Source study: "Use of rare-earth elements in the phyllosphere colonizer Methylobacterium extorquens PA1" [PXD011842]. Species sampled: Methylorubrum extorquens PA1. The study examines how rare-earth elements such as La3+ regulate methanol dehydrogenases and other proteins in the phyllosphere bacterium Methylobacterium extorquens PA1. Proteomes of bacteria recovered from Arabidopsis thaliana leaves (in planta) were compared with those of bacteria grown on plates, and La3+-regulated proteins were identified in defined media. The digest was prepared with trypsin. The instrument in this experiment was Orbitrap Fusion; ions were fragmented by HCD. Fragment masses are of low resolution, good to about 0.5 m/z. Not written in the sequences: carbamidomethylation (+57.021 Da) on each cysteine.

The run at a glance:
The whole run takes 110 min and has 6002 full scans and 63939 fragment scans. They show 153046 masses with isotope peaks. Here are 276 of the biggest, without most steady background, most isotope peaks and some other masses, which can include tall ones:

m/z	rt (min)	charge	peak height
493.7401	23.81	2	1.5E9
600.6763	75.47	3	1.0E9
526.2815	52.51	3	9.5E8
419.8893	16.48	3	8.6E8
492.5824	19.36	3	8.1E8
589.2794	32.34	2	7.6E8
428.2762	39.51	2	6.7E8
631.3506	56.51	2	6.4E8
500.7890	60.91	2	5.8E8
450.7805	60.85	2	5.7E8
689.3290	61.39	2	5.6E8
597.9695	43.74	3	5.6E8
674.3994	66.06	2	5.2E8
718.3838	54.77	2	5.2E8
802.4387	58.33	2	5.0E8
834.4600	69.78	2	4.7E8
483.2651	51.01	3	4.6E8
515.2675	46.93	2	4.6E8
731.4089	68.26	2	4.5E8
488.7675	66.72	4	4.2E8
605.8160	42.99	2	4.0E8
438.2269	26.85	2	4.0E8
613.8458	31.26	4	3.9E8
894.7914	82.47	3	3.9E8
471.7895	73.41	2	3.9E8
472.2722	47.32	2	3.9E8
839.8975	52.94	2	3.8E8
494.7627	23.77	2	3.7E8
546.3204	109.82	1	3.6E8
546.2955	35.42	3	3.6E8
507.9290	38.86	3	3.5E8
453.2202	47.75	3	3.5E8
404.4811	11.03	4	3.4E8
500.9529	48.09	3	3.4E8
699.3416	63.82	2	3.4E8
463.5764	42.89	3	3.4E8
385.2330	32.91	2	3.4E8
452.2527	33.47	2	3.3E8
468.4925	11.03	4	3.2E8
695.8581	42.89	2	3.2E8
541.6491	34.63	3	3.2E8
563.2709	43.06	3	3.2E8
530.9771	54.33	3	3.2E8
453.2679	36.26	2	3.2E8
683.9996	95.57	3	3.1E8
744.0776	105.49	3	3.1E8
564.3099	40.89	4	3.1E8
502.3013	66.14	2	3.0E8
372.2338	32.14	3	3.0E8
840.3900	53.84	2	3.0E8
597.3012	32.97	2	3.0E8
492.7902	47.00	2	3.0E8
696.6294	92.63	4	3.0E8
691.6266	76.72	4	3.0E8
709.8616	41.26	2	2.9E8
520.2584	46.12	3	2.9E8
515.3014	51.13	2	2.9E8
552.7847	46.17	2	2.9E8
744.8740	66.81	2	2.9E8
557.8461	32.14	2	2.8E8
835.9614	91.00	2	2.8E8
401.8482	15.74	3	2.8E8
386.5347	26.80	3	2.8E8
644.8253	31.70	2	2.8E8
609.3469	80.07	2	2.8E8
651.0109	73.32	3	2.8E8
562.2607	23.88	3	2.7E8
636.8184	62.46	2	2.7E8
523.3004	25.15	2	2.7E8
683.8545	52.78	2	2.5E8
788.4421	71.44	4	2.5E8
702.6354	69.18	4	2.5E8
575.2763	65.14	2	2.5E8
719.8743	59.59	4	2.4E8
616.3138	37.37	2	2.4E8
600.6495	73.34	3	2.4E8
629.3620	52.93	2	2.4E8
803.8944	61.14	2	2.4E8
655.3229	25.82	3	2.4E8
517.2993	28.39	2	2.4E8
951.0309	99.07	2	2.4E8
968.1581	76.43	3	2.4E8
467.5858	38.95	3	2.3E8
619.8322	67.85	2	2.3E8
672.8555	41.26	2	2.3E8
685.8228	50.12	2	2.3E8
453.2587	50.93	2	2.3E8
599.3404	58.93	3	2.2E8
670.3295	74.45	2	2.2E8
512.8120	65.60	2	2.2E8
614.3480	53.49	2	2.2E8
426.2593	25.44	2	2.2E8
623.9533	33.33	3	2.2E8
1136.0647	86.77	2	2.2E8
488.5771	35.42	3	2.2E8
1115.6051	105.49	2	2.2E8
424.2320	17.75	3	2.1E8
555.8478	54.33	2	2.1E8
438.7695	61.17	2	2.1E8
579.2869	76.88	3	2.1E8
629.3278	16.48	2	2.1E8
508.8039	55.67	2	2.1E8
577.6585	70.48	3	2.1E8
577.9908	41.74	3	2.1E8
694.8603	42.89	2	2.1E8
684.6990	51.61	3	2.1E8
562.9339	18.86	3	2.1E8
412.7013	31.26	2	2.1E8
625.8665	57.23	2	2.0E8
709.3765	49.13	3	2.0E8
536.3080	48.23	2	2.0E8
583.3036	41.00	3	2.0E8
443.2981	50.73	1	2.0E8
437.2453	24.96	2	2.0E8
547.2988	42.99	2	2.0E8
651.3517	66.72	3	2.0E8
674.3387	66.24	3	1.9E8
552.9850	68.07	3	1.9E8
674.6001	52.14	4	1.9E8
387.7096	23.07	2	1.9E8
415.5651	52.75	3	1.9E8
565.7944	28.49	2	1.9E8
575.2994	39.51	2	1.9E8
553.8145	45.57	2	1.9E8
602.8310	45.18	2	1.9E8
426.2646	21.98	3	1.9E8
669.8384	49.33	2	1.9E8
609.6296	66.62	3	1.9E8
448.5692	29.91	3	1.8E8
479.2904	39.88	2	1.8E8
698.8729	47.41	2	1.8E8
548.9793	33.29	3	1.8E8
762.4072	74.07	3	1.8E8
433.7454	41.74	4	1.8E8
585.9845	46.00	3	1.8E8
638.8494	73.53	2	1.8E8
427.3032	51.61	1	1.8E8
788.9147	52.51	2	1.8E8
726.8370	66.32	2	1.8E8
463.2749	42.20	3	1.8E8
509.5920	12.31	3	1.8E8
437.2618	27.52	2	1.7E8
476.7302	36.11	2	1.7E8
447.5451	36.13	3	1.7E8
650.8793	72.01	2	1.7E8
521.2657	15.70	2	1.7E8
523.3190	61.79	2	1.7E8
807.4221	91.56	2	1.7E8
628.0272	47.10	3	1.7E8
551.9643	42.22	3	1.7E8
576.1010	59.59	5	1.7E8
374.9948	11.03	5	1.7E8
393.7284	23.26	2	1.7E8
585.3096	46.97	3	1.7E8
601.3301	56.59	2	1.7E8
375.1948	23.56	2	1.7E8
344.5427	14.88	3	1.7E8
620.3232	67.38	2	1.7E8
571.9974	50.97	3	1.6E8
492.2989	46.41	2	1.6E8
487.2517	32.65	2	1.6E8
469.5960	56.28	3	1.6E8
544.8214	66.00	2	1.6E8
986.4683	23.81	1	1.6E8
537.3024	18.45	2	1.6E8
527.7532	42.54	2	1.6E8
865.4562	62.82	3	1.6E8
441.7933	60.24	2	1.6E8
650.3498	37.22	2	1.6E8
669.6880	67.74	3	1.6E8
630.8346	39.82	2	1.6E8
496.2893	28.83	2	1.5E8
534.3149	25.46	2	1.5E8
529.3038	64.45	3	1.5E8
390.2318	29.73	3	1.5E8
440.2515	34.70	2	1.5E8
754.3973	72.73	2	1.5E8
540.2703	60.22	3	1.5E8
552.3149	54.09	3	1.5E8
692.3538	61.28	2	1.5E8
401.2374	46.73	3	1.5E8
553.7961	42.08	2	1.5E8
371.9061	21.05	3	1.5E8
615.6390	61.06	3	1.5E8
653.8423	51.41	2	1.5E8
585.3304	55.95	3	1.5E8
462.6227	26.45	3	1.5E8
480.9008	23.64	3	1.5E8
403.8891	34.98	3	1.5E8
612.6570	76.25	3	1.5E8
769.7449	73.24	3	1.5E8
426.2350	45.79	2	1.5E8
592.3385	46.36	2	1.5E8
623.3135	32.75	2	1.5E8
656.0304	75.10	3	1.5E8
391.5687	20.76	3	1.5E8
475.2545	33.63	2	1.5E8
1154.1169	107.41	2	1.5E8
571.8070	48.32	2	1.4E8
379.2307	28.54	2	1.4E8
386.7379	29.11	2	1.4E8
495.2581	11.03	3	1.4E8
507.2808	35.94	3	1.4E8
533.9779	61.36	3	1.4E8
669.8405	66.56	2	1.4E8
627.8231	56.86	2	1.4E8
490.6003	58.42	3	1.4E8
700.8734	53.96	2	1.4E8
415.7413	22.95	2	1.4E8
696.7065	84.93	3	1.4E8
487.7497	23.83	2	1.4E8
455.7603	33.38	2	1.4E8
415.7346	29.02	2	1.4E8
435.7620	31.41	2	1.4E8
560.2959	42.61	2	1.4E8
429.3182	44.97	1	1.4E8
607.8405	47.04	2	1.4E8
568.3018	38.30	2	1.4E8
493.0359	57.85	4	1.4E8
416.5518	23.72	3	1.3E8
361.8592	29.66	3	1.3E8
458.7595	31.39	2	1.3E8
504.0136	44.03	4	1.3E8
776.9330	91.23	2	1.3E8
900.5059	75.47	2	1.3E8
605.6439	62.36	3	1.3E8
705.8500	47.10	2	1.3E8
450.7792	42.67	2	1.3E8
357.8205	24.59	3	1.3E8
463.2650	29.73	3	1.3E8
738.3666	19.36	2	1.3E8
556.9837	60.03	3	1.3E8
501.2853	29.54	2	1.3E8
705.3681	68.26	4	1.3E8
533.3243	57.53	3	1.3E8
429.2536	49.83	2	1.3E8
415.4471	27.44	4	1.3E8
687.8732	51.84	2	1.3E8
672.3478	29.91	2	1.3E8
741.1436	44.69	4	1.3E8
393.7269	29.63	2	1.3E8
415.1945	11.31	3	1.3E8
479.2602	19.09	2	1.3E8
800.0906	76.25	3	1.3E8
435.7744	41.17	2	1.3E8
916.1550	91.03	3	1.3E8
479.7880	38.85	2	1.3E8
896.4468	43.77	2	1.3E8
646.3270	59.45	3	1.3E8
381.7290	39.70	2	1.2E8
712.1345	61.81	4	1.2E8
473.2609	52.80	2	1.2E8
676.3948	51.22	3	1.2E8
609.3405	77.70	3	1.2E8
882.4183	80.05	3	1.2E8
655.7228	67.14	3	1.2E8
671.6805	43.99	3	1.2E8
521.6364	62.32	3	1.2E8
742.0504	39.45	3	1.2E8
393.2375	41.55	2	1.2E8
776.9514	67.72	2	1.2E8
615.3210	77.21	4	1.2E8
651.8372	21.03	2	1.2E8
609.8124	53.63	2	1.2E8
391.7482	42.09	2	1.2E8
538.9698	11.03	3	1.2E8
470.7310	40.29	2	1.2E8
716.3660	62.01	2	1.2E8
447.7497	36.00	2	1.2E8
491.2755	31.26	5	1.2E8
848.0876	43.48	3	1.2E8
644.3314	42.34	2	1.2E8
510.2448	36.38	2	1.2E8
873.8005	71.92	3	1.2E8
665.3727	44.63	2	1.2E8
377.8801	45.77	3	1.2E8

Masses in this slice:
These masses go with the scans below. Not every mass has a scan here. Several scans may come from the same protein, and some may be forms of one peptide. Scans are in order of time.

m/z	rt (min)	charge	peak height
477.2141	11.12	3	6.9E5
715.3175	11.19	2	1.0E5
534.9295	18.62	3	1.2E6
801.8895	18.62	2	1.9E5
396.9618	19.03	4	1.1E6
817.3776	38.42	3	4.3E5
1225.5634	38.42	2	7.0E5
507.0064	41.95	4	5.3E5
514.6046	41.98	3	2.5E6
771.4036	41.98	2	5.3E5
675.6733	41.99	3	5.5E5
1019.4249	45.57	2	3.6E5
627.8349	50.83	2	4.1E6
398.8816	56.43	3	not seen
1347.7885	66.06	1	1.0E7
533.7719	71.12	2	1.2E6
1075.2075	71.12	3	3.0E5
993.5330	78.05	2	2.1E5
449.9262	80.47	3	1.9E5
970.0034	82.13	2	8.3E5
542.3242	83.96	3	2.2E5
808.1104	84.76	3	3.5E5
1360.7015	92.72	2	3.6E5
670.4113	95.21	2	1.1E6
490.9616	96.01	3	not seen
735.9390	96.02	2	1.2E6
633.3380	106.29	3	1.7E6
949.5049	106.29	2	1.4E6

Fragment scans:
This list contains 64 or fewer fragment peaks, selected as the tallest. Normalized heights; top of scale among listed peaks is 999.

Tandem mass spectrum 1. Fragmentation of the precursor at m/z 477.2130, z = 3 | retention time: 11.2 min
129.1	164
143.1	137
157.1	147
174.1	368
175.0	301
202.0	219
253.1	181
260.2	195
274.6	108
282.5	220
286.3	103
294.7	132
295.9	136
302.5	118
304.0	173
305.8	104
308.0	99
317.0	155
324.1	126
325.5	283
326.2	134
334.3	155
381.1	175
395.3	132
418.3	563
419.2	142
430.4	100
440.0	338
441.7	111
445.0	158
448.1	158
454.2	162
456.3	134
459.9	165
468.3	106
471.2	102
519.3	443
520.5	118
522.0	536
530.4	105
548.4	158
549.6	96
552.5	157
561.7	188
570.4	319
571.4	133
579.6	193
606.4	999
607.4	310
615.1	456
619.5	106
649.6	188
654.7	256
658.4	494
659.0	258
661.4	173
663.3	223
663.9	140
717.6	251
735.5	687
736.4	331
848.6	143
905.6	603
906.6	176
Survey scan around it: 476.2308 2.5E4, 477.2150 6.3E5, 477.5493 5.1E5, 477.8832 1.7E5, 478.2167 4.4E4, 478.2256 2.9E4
Annotated peaks: y3 at 418.3; y4 at 519.3; y5 at 606.4; y6 at 735.5; y7 at 848.6; y8 at 905.6; y9++ at 522.0; y10++ at 579.6; y11++ at 615.1; y12++ at 658.4; b2 at 202.0; b9++ at 456.3; b12-H2O++ at 619.5; a2 at 174.1; y2 or y5++ at 304.0; y3 isotope at 419.2; y4 isotope at 520.5; y5 isotope at 607.4; y6 isotope at 736.4; y8 isotope at 906.6
Sequence: NSADHGIESTNER (0.99)
Source protein: Chemotaxis protein CheA (Mchl_1809, B7KUG7, Methylorubrum extorquens)

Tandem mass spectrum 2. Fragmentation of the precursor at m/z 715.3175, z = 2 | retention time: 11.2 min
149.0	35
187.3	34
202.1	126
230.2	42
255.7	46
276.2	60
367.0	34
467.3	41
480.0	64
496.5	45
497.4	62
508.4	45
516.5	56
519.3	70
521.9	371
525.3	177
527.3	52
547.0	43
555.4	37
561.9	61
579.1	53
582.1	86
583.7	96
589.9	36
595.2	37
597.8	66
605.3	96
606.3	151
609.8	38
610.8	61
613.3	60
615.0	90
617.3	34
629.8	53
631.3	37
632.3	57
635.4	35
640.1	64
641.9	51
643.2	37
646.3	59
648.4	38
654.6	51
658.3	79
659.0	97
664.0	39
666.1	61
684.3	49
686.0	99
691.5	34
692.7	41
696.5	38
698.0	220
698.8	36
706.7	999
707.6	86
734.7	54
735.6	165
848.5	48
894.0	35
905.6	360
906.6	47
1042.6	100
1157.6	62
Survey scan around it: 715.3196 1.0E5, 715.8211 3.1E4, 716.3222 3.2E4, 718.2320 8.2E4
The same neutral mass as scan 1, at another charge and at about the same time. Shared peaks include that scan's b2, y4, y5, y6, y7, y8, y9++ and y11++.
Annotated peaks: y4 at 519.3; y5 at 606.3; y6 at 735.6; y7 at 848.5; y8 at 905.6; y9 at 1042.6; y9++ at 521.9; y10 at 1157.6; y11++ at 615.0; b2 at 202.1; b5 at 525.3; b6 at 582.1; b5-NH3 at 508.4; a5 at 497.4; parent-H2O++ at 706.7; y8 isotope at 906.6
Sequence: NSADHGIESTNER (0.99)
Source protein: Chemotaxis protein CheA (Mchl_1809, B7KUG7, Methylorubrum extorquens)

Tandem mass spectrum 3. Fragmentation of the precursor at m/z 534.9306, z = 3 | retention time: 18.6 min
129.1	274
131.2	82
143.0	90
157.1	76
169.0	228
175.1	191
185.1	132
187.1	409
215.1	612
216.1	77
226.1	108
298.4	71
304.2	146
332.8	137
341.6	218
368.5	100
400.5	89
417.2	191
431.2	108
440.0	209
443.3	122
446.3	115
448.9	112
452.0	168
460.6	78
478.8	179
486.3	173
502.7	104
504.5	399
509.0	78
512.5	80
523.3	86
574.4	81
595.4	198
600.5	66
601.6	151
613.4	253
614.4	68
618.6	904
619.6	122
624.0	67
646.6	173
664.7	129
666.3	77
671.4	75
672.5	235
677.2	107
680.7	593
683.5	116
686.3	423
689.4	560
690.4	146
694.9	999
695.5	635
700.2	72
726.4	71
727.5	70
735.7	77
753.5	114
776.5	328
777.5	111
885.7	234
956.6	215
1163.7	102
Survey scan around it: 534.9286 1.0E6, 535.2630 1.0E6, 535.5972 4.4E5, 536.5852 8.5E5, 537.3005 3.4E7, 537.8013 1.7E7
Annotated peaks: y1 at 175.1; y2 at 304.2; y3 at 417.2; y4 at 504.5; y5 at 618.6; y6 at 689.4; y7 at 776.5; y11 at 1163.7; y12++ at 646.6; y13++ at 694.9; b2 at 215.1; b7 at 726.4; y1-H2O at 157.1; y4-H2O at 486.3; y5-H2O at 600.5; y6-H2O at 671.4; y6-NH3 at 672.5; b6-NH3 at 595.4; b9-H2O++ at 448.9; a2 at 187.1; y5 isotope at 619.6; y6 isotope at 690.4; y7 isotope at 777.5
Sequence: VDPKGDNTSANSIER (0.99)
Source protein: Chemotaxis protein CheA (Mchl_1809, B7KUG7, Methylorubrum extorquens)

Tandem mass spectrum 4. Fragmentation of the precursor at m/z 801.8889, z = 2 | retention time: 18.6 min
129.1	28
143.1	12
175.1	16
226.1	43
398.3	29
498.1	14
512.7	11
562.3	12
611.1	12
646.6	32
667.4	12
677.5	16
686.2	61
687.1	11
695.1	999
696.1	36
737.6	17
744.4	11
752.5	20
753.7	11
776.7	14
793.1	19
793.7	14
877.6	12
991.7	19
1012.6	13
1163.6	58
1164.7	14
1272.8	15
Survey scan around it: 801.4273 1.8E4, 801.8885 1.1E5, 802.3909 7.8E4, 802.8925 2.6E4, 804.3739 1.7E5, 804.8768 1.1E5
The same neutral mass as scan 3, at another charge and at about the same time. Recurring here: scan 3's y11, y12++ and y13++.
Annotated peaks: y11 at 1163.6; y12++ at 646.6; y13++ at 695.1; y13-H2O++ at 686.2; y11 isotope at 1164.7
Sequence: VDPKGDNTSANSIER (0.99)
Source protein: Chemotaxis protein CheA (Mchl_1809, B7KUG7, Methylorubrum extorquens)

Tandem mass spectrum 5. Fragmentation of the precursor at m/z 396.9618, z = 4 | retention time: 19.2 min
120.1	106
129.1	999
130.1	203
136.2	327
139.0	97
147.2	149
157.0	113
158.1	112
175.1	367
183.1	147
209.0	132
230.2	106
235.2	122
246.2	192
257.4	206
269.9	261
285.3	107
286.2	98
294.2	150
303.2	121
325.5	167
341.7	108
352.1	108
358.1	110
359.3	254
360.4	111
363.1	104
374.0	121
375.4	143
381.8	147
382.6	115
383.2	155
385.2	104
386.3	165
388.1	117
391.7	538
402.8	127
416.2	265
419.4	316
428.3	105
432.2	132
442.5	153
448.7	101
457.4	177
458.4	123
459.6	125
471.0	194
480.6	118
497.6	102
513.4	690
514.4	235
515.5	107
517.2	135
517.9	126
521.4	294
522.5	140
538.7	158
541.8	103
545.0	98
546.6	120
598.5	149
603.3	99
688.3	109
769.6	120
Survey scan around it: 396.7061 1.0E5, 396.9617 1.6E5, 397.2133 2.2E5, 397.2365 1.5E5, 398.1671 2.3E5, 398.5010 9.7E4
Annotated peaks: y1 at 175.1; y2 at 303.2; y3 at 416.2; y4 at 513.4; b2 at 294.2; b6++ at 341.7; a1 at 129.1; imm. Y at 136.2; y4 isotope at 514.4
Sequence: RHEDSGYKVPLQR (0.99)
Source protein: Chemotaxis protein CheA (Mchl_1809, B7KUG7, Methylorubrum extorquens)

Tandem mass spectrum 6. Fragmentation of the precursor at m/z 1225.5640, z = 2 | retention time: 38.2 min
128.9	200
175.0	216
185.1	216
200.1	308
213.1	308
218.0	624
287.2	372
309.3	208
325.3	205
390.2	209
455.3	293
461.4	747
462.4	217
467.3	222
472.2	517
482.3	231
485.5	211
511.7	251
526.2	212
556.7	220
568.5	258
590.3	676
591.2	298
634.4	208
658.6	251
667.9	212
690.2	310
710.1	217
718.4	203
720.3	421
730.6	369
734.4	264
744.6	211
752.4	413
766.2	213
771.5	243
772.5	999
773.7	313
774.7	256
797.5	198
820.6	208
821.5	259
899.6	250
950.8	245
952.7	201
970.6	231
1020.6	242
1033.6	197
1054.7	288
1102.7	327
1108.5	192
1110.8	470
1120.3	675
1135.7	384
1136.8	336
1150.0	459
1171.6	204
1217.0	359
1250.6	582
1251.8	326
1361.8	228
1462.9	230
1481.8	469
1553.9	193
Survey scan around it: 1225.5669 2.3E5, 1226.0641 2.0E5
Annotated peaks: y2 at 218.0; y4 at 390.2; y5 at 461.4; y6 at 590.3; y10 at 1020.6; y12 at 1250.6; y13++ at 690.2; b2 at 213.1; b5 at 485.5; b8 at 771.5; b10 at 899.6; b11 at 970.6; y2-H2O at 200.1; b5-H2O at 467.3; a2 at 185.1; parent-H2O++ at 1217.0; y5 isotope at 462.4; y6 isotope at 591.2
Sequence: LVGQSAQSGAATETESDEVEAGDAK (0.99)
Source protein: Chemotaxis protein CheA (Mchl_1809, B7KUG7, Methylorubrum extorquens)

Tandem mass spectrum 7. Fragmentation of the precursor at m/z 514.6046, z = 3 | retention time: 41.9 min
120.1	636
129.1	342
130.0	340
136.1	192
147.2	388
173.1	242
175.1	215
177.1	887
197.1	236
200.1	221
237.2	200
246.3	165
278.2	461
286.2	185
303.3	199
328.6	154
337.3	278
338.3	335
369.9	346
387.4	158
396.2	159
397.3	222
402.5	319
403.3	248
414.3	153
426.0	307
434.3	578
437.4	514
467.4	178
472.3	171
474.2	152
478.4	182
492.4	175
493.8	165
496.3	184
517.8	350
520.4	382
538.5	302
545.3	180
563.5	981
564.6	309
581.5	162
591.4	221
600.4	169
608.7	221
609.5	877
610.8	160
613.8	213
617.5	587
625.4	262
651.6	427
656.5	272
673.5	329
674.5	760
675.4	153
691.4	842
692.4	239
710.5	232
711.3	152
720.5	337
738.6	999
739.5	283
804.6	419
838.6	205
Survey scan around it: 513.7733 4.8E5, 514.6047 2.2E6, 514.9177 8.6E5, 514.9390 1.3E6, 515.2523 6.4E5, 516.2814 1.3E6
Annotated peaks: y1 at 147.2; y2 at 278.2; y4 at 434.3; y5 at 563.5; y6 at 691.4; y7 at 804.6; y8++ at 467.4; b3 at 338.3; b4 at 437.4; b5 at 538.5; b6 at 609.5; b7++ at 369.9; b6-H2O at 591.4; a6 at 581.5; y5 isotope at 564.6; y6 isotope at 692.4
Sequence: LSHVTAELQEGVMK (0.99)
Source protein: Chemotaxis protein CheA (Mchl_1809, B7KUG7, Methylorubrum extorquens)

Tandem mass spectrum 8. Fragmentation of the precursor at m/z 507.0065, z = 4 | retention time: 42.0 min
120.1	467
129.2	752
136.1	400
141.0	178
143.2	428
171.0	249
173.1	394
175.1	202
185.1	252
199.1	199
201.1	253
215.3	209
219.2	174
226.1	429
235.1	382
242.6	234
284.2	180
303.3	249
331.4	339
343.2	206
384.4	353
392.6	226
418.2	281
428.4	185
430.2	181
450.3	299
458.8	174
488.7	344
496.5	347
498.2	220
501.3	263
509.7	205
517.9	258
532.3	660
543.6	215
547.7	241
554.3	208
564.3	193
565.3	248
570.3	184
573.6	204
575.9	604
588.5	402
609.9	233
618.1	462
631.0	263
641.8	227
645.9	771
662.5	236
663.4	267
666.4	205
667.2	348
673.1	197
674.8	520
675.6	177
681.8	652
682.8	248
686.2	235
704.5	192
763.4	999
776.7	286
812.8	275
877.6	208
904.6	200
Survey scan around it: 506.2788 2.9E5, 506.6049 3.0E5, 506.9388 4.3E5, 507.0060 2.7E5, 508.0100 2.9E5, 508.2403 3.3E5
Annotated peaks: y1 at 175.1; y2 at 303.3; y3 at 450.3; y4 at 565.3; y5 at 662.5; y7 at 904.6; y9++ at 532.3; y10++ at 588.5; y11++ at 645.9; y12++ at 681.8; y13++ at 763.4; y14++ at 812.8; b5 at 501.3; b2-H2O at 141.0; imm. F at 120.1; imm. Y at 136.1
Sequence: ASNEVYADLSAKNPDFKR (0.99)
Source protein: TRAP transporter substrate-binding protein (KEC54_14330, A0AAX3W8Q1, Methylorubrum extorquens)

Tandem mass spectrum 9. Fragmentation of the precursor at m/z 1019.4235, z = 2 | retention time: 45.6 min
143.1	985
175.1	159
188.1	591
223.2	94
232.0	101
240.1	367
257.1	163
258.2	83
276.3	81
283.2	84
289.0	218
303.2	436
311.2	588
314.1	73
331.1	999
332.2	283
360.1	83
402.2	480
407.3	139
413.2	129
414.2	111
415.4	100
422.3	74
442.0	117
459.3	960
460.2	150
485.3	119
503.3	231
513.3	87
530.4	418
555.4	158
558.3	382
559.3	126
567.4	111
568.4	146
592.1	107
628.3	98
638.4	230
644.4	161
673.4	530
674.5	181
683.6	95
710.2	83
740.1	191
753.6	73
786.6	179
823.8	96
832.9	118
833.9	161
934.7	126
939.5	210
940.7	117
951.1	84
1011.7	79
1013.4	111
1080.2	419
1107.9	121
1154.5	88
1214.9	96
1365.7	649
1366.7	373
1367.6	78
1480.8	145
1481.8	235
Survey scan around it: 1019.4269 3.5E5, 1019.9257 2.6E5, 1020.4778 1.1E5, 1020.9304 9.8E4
Annotated peaks: no assignments
Sequence: no peptide assigned

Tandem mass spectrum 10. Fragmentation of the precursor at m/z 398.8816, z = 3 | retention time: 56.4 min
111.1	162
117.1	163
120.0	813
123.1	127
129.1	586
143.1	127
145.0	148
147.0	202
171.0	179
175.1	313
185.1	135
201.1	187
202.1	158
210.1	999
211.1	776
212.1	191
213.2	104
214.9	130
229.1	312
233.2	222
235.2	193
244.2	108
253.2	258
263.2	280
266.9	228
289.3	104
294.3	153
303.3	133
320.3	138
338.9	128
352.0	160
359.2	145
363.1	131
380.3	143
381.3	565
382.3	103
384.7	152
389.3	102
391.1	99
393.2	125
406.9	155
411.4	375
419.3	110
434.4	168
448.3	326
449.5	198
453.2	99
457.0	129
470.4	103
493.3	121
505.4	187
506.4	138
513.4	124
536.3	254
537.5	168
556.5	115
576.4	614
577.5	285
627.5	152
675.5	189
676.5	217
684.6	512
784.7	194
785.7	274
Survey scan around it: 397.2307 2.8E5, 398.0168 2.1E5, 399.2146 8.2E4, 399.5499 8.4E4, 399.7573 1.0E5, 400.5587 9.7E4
Annotated peaks: y1 at 147.0; y2 at 303.3; y3 at 434.4; y4 at 505.4; y5 at 576.4; y6 at 675.5; b2 at 145.0; b8++ at 381.3; y1-H2O at 129.1; a2 at 117.1; parent-H2O+++ at 393.2; imm. F at 120.0; y5 isotope at 577.5
Sequence: SGFDLVAAMRK (0.99)
Source protein: Chemotaxis protein CheA (Mchl_1809, B7KUG7, Methylorubrum extorquens)

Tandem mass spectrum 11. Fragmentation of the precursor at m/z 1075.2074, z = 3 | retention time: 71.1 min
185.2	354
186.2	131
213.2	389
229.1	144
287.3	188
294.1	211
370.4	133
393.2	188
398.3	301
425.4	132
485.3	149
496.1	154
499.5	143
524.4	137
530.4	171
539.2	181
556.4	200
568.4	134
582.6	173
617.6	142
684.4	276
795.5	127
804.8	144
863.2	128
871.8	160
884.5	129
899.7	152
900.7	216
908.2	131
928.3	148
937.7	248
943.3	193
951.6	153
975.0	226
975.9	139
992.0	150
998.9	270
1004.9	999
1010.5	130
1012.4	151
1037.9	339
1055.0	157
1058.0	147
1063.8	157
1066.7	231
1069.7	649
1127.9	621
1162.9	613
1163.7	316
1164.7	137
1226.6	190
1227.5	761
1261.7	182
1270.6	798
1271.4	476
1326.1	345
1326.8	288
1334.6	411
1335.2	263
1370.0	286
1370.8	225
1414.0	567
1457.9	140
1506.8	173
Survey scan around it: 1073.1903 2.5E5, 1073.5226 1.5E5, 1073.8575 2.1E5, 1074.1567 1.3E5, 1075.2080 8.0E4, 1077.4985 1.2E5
Annotated peaks: y2 at 294.1; y3 at 393.2; y9++ at 496.1; y12++ at 617.6; y19++ at 1012.4; y24++ at 1226.6; y26++ at 1334.6; y27++ at 1370.0; b2 at 213.2; b4 at 398.3; b5 at 485.3; b6 at 556.4; b7 at 684.4; b10 at 899.7; a2 at 185.2; y22++ or y11 at 1162.9
Sequence: LVGQSAQSGAATETESDEVEAGDAKATLLVFK with an M+1 precursor (0.90)
Source protein: Chemotaxis protein CheA (Mchl_1809, B7KUG7, Methylorubrum extorquens)

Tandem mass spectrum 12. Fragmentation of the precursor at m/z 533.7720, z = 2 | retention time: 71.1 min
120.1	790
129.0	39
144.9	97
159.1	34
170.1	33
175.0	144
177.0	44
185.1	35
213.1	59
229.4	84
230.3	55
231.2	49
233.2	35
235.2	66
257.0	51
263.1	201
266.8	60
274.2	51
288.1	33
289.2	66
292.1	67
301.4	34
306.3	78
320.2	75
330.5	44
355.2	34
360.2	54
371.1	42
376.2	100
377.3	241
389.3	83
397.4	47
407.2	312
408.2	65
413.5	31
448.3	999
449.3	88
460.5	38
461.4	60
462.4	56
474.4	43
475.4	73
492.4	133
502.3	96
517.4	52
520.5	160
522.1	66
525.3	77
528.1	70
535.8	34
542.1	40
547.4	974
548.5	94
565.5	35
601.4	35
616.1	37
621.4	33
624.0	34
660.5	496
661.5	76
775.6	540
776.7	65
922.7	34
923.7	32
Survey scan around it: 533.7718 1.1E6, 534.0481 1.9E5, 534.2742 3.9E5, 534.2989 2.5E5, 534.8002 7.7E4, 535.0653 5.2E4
Relative to scan 10, the neutral mass is about 128.09 Da lighter. Shared peaks include scan 10's b2. Shifted by that mass: scan 10's y2 to 175.0 (y1 here), y3 to 306.3 (y2 here), y4 to 377.3 (y3 here), y5 to 448.3 (y4 here), y6 to 547.4 (y5 here).
Annotated peaks: y1 at 175.0; y2 at 306.3; y3 at 377.3; y4 at 448.3; y5 at 547.4; y6 at 660.5; y7 at 775.6; y8 at 922.7; b2 at 144.9; b4 at 407.2; b5 at 520.5; y2-NH3 at 289.2; y3-NH3 at 360.2; b4-H2O at 389.3; b5-H2O at 502.3; b6-H2O at 601.4; a5 at 492.4; imm. F at 120.1; b4 isotope at 408.2; y4 isotope at 449.3; y5 isotope at 548.5; y6 isotope at 661.5; y7 isotope at 776.7
Sequence: SGFDLVAAMR (0.99)
Source protein: Chemotaxis protein CheA (Mchl_1809, B7KUG7, Methylorubrum extorquens)

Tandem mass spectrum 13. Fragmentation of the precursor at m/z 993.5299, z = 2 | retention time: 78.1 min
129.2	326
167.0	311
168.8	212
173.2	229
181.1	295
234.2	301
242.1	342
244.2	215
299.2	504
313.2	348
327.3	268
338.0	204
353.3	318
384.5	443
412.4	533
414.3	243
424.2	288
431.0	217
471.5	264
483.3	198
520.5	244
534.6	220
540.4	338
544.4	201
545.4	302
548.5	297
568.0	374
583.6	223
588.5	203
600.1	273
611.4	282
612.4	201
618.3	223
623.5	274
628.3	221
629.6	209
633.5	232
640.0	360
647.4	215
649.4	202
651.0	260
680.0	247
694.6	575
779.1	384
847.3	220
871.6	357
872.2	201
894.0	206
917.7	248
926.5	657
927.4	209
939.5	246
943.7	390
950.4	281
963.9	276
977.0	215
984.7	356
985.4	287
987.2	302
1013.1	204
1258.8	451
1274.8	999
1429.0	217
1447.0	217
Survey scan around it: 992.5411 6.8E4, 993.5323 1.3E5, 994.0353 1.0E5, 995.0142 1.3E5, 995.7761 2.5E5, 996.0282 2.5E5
Annotated peaks: y2 at 234.2; y6 at 618.3; y12 at 1274.8; y14 at 1447.0; b3 at 242.1; b4 at 313.2; b5 at 412.4; b6 at 540.4; b7 at 611.4; y1-H2O at 129.2; parent-H2O++ at 984.7
Sequence: LGAAVQATPGPEIYAALESK (0.90)
Source protein: TRAP transporter substrate-binding protein (KEC54_14330, A0AAX3W8Q1, Methylorubrum extorquens)

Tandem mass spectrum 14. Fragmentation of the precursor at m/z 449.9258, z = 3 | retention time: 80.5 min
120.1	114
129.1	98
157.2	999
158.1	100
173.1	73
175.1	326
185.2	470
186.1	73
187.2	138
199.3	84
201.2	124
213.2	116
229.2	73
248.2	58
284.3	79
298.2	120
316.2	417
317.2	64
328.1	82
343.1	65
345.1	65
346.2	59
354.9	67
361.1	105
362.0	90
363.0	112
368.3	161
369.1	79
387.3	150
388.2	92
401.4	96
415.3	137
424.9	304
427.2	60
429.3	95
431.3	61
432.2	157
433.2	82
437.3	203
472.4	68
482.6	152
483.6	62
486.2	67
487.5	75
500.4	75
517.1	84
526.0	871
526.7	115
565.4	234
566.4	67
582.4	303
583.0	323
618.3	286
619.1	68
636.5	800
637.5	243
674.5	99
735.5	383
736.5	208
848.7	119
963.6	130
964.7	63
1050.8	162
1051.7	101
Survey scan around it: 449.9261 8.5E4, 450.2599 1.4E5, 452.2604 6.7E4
Annotated peaks: y1 at 175.1; y3 at 437.3; y4 at 565.4; y5 at 636.5; y6 at 735.5; y6++ at 368.3; y7++ at 424.9; y8 at 963.6; y8++ at 482.6; y9 at 1050.8; y9++ at 526.0; y10++ at 582.4; b2 at 185.2; b5 at 500.4; y9-H2O++ at 517.1; a5 at 472.4; y1-H2O or a2 at 157.2; b3 or b6-H2O++ at 298.2; imm. F at 120.1; y4 isotope at 566.4; y5 isotope at 637.5; y6 isotope at 736.5; y8 isotope at 964.7; y9 isotope at 1051.7
Sequence: LAISDLVAKFDR (0.99)
Source protein: Chemotaxis protein CheA (Mchl_1809, B7KUG7, Methylorubrum extorquens)

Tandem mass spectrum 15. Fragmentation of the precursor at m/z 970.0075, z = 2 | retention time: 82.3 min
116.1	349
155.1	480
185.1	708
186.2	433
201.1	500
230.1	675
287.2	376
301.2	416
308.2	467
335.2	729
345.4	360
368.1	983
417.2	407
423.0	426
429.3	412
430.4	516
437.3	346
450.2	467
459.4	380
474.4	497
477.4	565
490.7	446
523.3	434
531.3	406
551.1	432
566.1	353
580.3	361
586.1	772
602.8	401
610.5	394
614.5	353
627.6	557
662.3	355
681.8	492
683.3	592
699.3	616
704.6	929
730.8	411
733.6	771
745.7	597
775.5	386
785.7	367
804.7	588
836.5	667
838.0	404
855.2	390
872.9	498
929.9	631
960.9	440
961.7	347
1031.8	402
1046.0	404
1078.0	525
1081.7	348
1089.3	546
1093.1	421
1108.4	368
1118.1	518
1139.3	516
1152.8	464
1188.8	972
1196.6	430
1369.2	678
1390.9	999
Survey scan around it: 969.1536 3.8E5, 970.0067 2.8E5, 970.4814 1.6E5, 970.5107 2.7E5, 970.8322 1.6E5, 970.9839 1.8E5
Annotated peaks: y4 at 430.4; y6 at 614.5; y12 at 1188.8; y14 at 1390.9; y15++ at 745.7; b5 at 450.2; b13 at 1196.6; b6-H2O at 531.3; parent-H2O++ at 960.9
Sequence: AAGYSVTTASSAEEALGLLK (0.65)
Source protein: Chemotaxis protein CheA (Mchl_1809, B7KUG7, Methylorubrum extorquens), if the peptide is right

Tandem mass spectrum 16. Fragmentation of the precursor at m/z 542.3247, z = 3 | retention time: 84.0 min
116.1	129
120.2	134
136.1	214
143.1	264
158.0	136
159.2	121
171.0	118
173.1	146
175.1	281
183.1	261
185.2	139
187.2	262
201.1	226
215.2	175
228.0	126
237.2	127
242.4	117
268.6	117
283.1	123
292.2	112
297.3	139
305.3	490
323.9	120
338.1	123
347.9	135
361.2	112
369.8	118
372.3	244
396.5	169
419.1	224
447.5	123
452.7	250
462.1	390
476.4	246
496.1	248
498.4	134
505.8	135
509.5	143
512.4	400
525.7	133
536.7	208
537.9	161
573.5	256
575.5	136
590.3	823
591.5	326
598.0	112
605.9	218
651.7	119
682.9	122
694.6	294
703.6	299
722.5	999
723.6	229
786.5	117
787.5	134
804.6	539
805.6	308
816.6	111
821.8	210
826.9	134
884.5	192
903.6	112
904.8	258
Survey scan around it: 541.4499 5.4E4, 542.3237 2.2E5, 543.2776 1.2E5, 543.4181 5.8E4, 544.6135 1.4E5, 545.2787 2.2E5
Annotated peaks: y1 at 175.1; y4 at 476.4; y5 at 590.3; y6 at 703.6; y7 at 804.6; y8 at 903.6; b4 at 512.4; b5++ at 305.3; b6 at 722.5; b8++ at 462.1; b10++ at 575.5; parent-H2O+++ at 536.7; y5 isotope at 591.5; b6 isotope at 723.6; y7 isotope at 805.6
Sequence: ERLLPIVTLNGLMR (0.99)
Source protein: Chemotaxis protein CheA (Mchl_1809, B7KUG7, Methylorubrum extorquens)

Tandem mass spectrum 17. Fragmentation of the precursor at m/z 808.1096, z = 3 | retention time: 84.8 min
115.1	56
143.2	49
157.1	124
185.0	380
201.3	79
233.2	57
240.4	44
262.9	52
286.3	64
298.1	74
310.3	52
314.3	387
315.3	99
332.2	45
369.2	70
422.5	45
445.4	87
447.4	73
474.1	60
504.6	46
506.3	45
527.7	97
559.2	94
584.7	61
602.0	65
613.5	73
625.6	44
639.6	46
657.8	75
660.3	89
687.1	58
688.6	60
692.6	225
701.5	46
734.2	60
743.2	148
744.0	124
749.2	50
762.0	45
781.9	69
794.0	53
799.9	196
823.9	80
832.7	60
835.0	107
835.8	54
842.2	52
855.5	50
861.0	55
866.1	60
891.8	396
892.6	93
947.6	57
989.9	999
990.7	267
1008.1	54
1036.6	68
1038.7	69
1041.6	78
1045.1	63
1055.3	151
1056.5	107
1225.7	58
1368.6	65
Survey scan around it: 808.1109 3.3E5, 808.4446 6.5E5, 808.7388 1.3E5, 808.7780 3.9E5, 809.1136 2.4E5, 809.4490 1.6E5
Annotated peaks: y7++ at 422.5; y11 at 1225.7; y11++ at 613.5; y13++ at 692.6; y14++ at 743.2; y15++ at 799.9; y16++ at 835.0; y17++ at 891.8; y19++ at 989.9; y19+++ at 660.3; y20++ at 1055.3; b2 at 185.0; b3 at 314.3; b4 at 445.4; a3 at 286.3; a2 or y1-H2O at 157.1
Sequence: LAEMPVIALTGTVAPDAIEQARR (0.99)
Source protein: Chemotaxis protein CheA (Mchl_1809, B7KUG7, Methylorubrum extorquens)

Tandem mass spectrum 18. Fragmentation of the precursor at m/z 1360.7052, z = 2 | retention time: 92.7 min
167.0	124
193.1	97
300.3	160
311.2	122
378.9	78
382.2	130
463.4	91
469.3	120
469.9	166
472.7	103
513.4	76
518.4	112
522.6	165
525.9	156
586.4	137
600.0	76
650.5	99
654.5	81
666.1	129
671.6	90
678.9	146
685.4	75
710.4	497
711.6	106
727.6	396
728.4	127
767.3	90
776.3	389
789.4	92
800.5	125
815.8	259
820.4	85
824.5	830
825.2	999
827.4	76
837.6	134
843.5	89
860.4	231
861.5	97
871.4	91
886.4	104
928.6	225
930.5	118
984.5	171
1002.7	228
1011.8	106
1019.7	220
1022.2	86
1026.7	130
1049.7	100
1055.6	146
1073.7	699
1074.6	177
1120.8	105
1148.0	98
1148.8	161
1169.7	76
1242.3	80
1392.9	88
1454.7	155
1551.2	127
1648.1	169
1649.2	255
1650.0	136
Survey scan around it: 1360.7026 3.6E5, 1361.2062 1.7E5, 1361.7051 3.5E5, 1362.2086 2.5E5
Annotated peaks: y6 at 710.4; y9 at 1049.7; y13++ at 727.6; y14 at 1551.2; y14++ at 776.3; y15 at 1648.1; y15++ at 824.5; b8 at 789.4; b9 at 860.4; b11 at 1002.7; b12 at 1073.7; y14-H2O++ at 767.3; b11-H2O at 984.5; b12-H2O at 1055.6; y6 isotope at 711.6; b9 isotope at 861.5; b12 isotope at 1074.6
Sequence: MASDESPAAAAAPPPPPLPELPPIVER (0.90)
Source protein: Chemotaxis protein CheA (Mchl_1809, B7KUG7, Methylorubrum extorquens)

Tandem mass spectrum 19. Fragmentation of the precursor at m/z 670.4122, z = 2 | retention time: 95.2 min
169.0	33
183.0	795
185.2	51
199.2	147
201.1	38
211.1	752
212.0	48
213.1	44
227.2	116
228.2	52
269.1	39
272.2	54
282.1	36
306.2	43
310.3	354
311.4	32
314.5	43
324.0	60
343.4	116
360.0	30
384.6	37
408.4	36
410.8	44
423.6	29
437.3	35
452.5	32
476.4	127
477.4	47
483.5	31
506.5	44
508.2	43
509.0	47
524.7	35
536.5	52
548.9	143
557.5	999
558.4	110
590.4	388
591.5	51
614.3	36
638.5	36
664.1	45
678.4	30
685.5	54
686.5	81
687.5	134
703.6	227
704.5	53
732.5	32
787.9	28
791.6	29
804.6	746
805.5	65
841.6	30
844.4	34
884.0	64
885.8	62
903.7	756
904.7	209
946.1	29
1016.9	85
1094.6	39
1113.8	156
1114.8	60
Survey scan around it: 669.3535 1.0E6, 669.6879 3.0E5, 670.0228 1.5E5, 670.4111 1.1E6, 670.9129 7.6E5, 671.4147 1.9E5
Relative to scan 16, this peptide measures about 285.14 Da lighter. The peaks in common include that scan's y4, y5, y6, y7 and y8. Moved by the same mass: that scan's b4 to 227.2 (b2 here), b6 to 437.3 (b4 here).
Annotated peaks: y4 at 476.4; y5 at 590.4; y6 at 703.6; y7 at 804.6; y8 at 903.7; y10 at 1113.8; y10++ at 557.5; b2 at 227.2; b4 at 437.3; b5 at 536.5; y6-NH3 at 686.5; a2 at 199.2; y9 or b10-H2O at 1016.9; y4 isotope at 477.4; y5 isotope at 591.5; y6 isotope at 704.5; y7 isotope at 805.5; y10 isotope at 1114.8
Sequence: LLPIVTLNGLMR (0.99)
Source protein: Chemotaxis protein CheA (Mchl_1809, B7KUG7, Methylorubrum extorquens)

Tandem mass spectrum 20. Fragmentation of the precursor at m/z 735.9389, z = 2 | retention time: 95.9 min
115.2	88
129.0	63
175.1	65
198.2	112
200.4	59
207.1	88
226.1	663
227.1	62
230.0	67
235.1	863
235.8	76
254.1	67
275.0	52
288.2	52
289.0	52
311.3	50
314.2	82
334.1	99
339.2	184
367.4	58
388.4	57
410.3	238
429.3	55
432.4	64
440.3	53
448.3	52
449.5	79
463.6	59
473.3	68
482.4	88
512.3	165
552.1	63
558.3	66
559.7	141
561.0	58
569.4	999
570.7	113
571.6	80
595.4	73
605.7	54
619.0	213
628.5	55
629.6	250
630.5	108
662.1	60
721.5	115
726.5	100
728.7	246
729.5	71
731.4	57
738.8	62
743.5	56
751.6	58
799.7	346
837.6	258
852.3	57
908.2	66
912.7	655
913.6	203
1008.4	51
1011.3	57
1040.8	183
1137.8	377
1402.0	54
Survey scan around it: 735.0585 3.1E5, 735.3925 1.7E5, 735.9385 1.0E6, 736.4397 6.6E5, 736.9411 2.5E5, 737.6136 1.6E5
Annotated peaks: y5 at 629.6; y6 at 728.7; y7 at 799.7; y8 at 912.7; y9 at 1040.8; y10 at 1137.8; y10++ at 569.4; y11++ at 619.0; b2 at 235.1; b7 at 743.5; b7-NH3 at 726.5; a2 at 207.1; y5 isotope at 630.5; y6 isotope at 729.5; y8 isotope at 913.6
Sequence: YAVPQIAVLELVR (0.99)
Source protein: Chemotaxis protein CheA (Mchl_1809, B7KUG7, Methylorubrum extorquens)

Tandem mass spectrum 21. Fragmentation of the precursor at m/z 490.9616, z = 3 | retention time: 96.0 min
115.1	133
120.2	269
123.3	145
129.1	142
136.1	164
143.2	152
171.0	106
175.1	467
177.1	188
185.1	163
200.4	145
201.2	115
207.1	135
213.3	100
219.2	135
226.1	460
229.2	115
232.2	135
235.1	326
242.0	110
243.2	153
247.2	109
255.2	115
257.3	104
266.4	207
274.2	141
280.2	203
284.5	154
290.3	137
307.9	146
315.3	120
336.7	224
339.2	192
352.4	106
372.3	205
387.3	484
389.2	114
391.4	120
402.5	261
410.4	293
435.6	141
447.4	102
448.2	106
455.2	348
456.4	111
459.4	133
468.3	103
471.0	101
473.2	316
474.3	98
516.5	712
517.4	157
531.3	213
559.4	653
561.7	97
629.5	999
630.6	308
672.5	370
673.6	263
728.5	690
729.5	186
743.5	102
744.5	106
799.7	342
The same neutral mass as scan 20, at another charge and at about the same time. The peaks in common include that scan's b2, b7, y5, y6 and y7.
Annotated peaks: y1 at 175.1; y2 at 274.2; y3 at 387.3; y4 at 516.5; y5 at 629.5; y6 at 728.5; y7 at 799.7; b2 at 235.1; b5 at 559.4; b6 at 672.5; b7 at 743.5; b7++ at 372.3; y2-NH3 at 257.3; a2 at 207.1; imm. Y at 136.1; y4 isotope at 517.4; y5 isotope at 630.6; y6 isotope at 729.5
Sequence: YAVPQIAVLELVR (0.99)
Source protein: Chemotaxis protein CheA (Mchl_1809, B7KUG7, Methylorubrum extorquens)

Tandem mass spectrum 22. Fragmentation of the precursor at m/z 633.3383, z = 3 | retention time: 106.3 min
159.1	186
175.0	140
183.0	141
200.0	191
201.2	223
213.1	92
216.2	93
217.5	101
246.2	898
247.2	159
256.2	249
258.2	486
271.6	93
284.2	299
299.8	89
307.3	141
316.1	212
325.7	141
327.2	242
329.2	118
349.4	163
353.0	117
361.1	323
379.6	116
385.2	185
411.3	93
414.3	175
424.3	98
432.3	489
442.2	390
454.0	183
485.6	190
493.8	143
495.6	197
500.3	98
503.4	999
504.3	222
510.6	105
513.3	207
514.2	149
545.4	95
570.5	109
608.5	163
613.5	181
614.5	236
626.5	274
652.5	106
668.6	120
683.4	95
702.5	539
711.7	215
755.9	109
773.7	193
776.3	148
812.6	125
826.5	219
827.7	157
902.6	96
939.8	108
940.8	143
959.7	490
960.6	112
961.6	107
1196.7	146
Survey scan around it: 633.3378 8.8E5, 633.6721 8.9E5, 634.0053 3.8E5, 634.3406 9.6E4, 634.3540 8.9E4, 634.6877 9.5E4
Annotated peaks: y2 at 246.2; y3 at 361.1; y4 at 432.3; y5 at 503.4; y7 at 702.5; y9 at 902.6; y10 at 959.7; b3 at 258.2; b5 at 442.2; b6 at 513.3; b7 at 626.5; b9 at 826.5; b13 at 1196.7; b5-H2O at 424.3; b7-H2O at 608.5; y4-H2O or a5 at 414.3; y5 isotope at 504.3; y10 isotope at 960.6
Sequence: SGLLAALAEIGEAAQAADAR (0.99)
Source protein: Chemotaxis protein CheA (Mchl_1809, B7KUG7, Methylorubrum extorquens)

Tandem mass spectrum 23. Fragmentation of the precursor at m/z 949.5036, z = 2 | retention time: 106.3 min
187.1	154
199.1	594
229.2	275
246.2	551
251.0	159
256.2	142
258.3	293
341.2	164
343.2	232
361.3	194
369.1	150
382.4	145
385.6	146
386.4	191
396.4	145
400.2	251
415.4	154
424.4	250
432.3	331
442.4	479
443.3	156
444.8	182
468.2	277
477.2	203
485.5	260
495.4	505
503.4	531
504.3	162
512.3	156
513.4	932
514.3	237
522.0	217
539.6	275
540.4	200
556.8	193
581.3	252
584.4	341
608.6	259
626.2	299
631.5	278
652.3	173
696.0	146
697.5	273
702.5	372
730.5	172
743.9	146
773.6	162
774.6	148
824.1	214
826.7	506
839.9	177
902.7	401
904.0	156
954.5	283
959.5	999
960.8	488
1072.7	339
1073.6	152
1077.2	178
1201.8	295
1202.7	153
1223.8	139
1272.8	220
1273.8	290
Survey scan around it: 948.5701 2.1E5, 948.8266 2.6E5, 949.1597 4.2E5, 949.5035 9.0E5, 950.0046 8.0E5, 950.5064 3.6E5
The same neutral mass as scan 22, at another charge and at about the same time. The peaks in common include scan 22's b9, y2, y3, y4, y5, y7, y9 and y10.
Annotated peaks: y2 at 246.2; y3 at 361.3; y4 at 432.3; y5 at 503.4; y6 at 631.5; y7 at 702.5; y8 at 773.6; y9 at 902.7; y10 at 959.5; y11 at 1072.7; y12 at 1201.8; y13 at 1272.8; b3 at 258.3; b5 at 442.4; b6 at 513.4; b8 at 697.5; b9 at 826.7; y2-NH3 at 229.2; b5-H2O at 424.4; b6-H2O at 495.4; b7-H2O at 608.6; y3-H2O or a4 at 343.2; a6 or y5-H2O at 485.5; b5 isotope at 443.3; y5 isotope at 504.3; b6 isotope at 514.3; y11 isotope at 1073.6; y12 isotope at 1202.7
Sequence: SGLLAALAEIGEAAQAADAR (0.99)
Source protein: Chemotaxis protein CheA (Mchl_1809, B7KUG7, Methylorubrum extorquens)

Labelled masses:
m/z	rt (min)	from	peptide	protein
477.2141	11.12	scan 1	NSADHGIESTNER	Chemotaxis protein CheA (B7KUG7)
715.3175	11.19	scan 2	NSADHGIESTNER	Chemotaxis protein CheA (B7KUG7)
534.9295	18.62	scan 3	VDPKGDNTSANSIER	Chemotaxis protein CheA (B7KUG7)
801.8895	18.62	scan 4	VDPKGDNTSANSIER	Chemotaxis protein CheA (B7KUG7)
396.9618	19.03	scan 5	RHEDSGYKVPLQR	Chemotaxis protein CheA (B7KUG7)
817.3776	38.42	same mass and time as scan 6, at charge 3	LVGQSAQSGAATETESDEVEAGDAK	Chemotaxis protein CheA (B7KUG7)
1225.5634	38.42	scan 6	LVGQSAQSGAATETESDEVEAGDAK	Chemotaxis protein CheA (B7KUG7)
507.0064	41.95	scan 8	ASNEVYADLSAKNPDFKR	TRAP transporter substrate-binding protein (A0AAX3W8Q1)
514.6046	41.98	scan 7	LSHVTAELQEGVMK	Chemotaxis protein CheA (B7KUG7)
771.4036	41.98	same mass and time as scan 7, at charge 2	LSHVTAELQEGVMK	Chemotaxis protein CheA (B7KUG7)
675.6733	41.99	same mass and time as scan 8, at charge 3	ASNEVYADLSAKNPDFKR	TRAP transporter substrate-binding protein (A0AAX3W8Q1)
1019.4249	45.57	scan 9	unlabelled	-
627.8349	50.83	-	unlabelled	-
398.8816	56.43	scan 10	SGFDLVAAMRK	Chemotaxis protein CheA (B7KUG7)
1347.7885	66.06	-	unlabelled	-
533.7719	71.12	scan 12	SGFDLVAAMR	Chemotaxis protein CheA (B7KUG7)
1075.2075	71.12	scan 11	LVGQSAQSGAATETESDEVEAGDAKATLLVFK with an M+1 precursor	Chemotaxis protein CheA (B7KUG7)
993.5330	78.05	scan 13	LGAAVQATPGPEIYAALESK	TRAP transporter substrate-binding protein (A0AAX3W8Q1)
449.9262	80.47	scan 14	LAISDLVAKFDR	Chemotaxis protein CheA (B7KUG7)
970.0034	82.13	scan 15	AAGYSVTTASSAEEALGLLK (uncertain)	Chemotaxis protein CheA (B7KUG7), if the peptide is right
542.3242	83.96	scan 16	ERLLPIVTLNGLMR	Chemotaxis protein CheA (B7KUG7)
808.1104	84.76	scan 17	LAEMPVIALTGTVAPDAIEQARR	Chemotaxis protein CheA (B7KUG7)
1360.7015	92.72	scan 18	MASDESPAAAAAPPPPPLPELPPIVER	Chemotaxis protein CheA (B7KUG7)
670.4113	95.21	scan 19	LLPIVTLNGLMR	Chemotaxis protein CheA (B7KUG7)
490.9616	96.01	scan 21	YAVPQIAVLELVR	Chemotaxis protein CheA (B7KUG7)
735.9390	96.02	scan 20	YAVPQIAVLELVR	Chemotaxis protein CheA (B7KUG7)
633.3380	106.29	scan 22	SGLLAALAEIGEAAQAADAR	Chemotaxis protein CheA (B7KUG7)
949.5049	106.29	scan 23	SGLLAALAEIGEAAQAADAR	Chemotaxis protein CheA (B7KUG7)

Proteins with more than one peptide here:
- Scans 1, 2, 3, 4, 5, 6, 7, 10, 11, 12, 14, 16, 17, 18, 19, 20, 21, 22 and 23: 15 peptides of Chemotaxis protein CheA (Mchl_1809, B7KUG7, Methylorubrum extorquens). These scans cover residues 121-147, 262-288, 345-357, 492-519, 530-543, 620-651, 844-854 and 859-913 of its 916 residues. Scan 15 may belong here too.
- Scans 8 and 13: 2 peptides of TRAP transporter substrate-binding protein (KEC54_14330, A0AAX3W8Q1, Methylorubrum extorquens). These scans cover residues 199-218 and 322-339 of its 373 residues.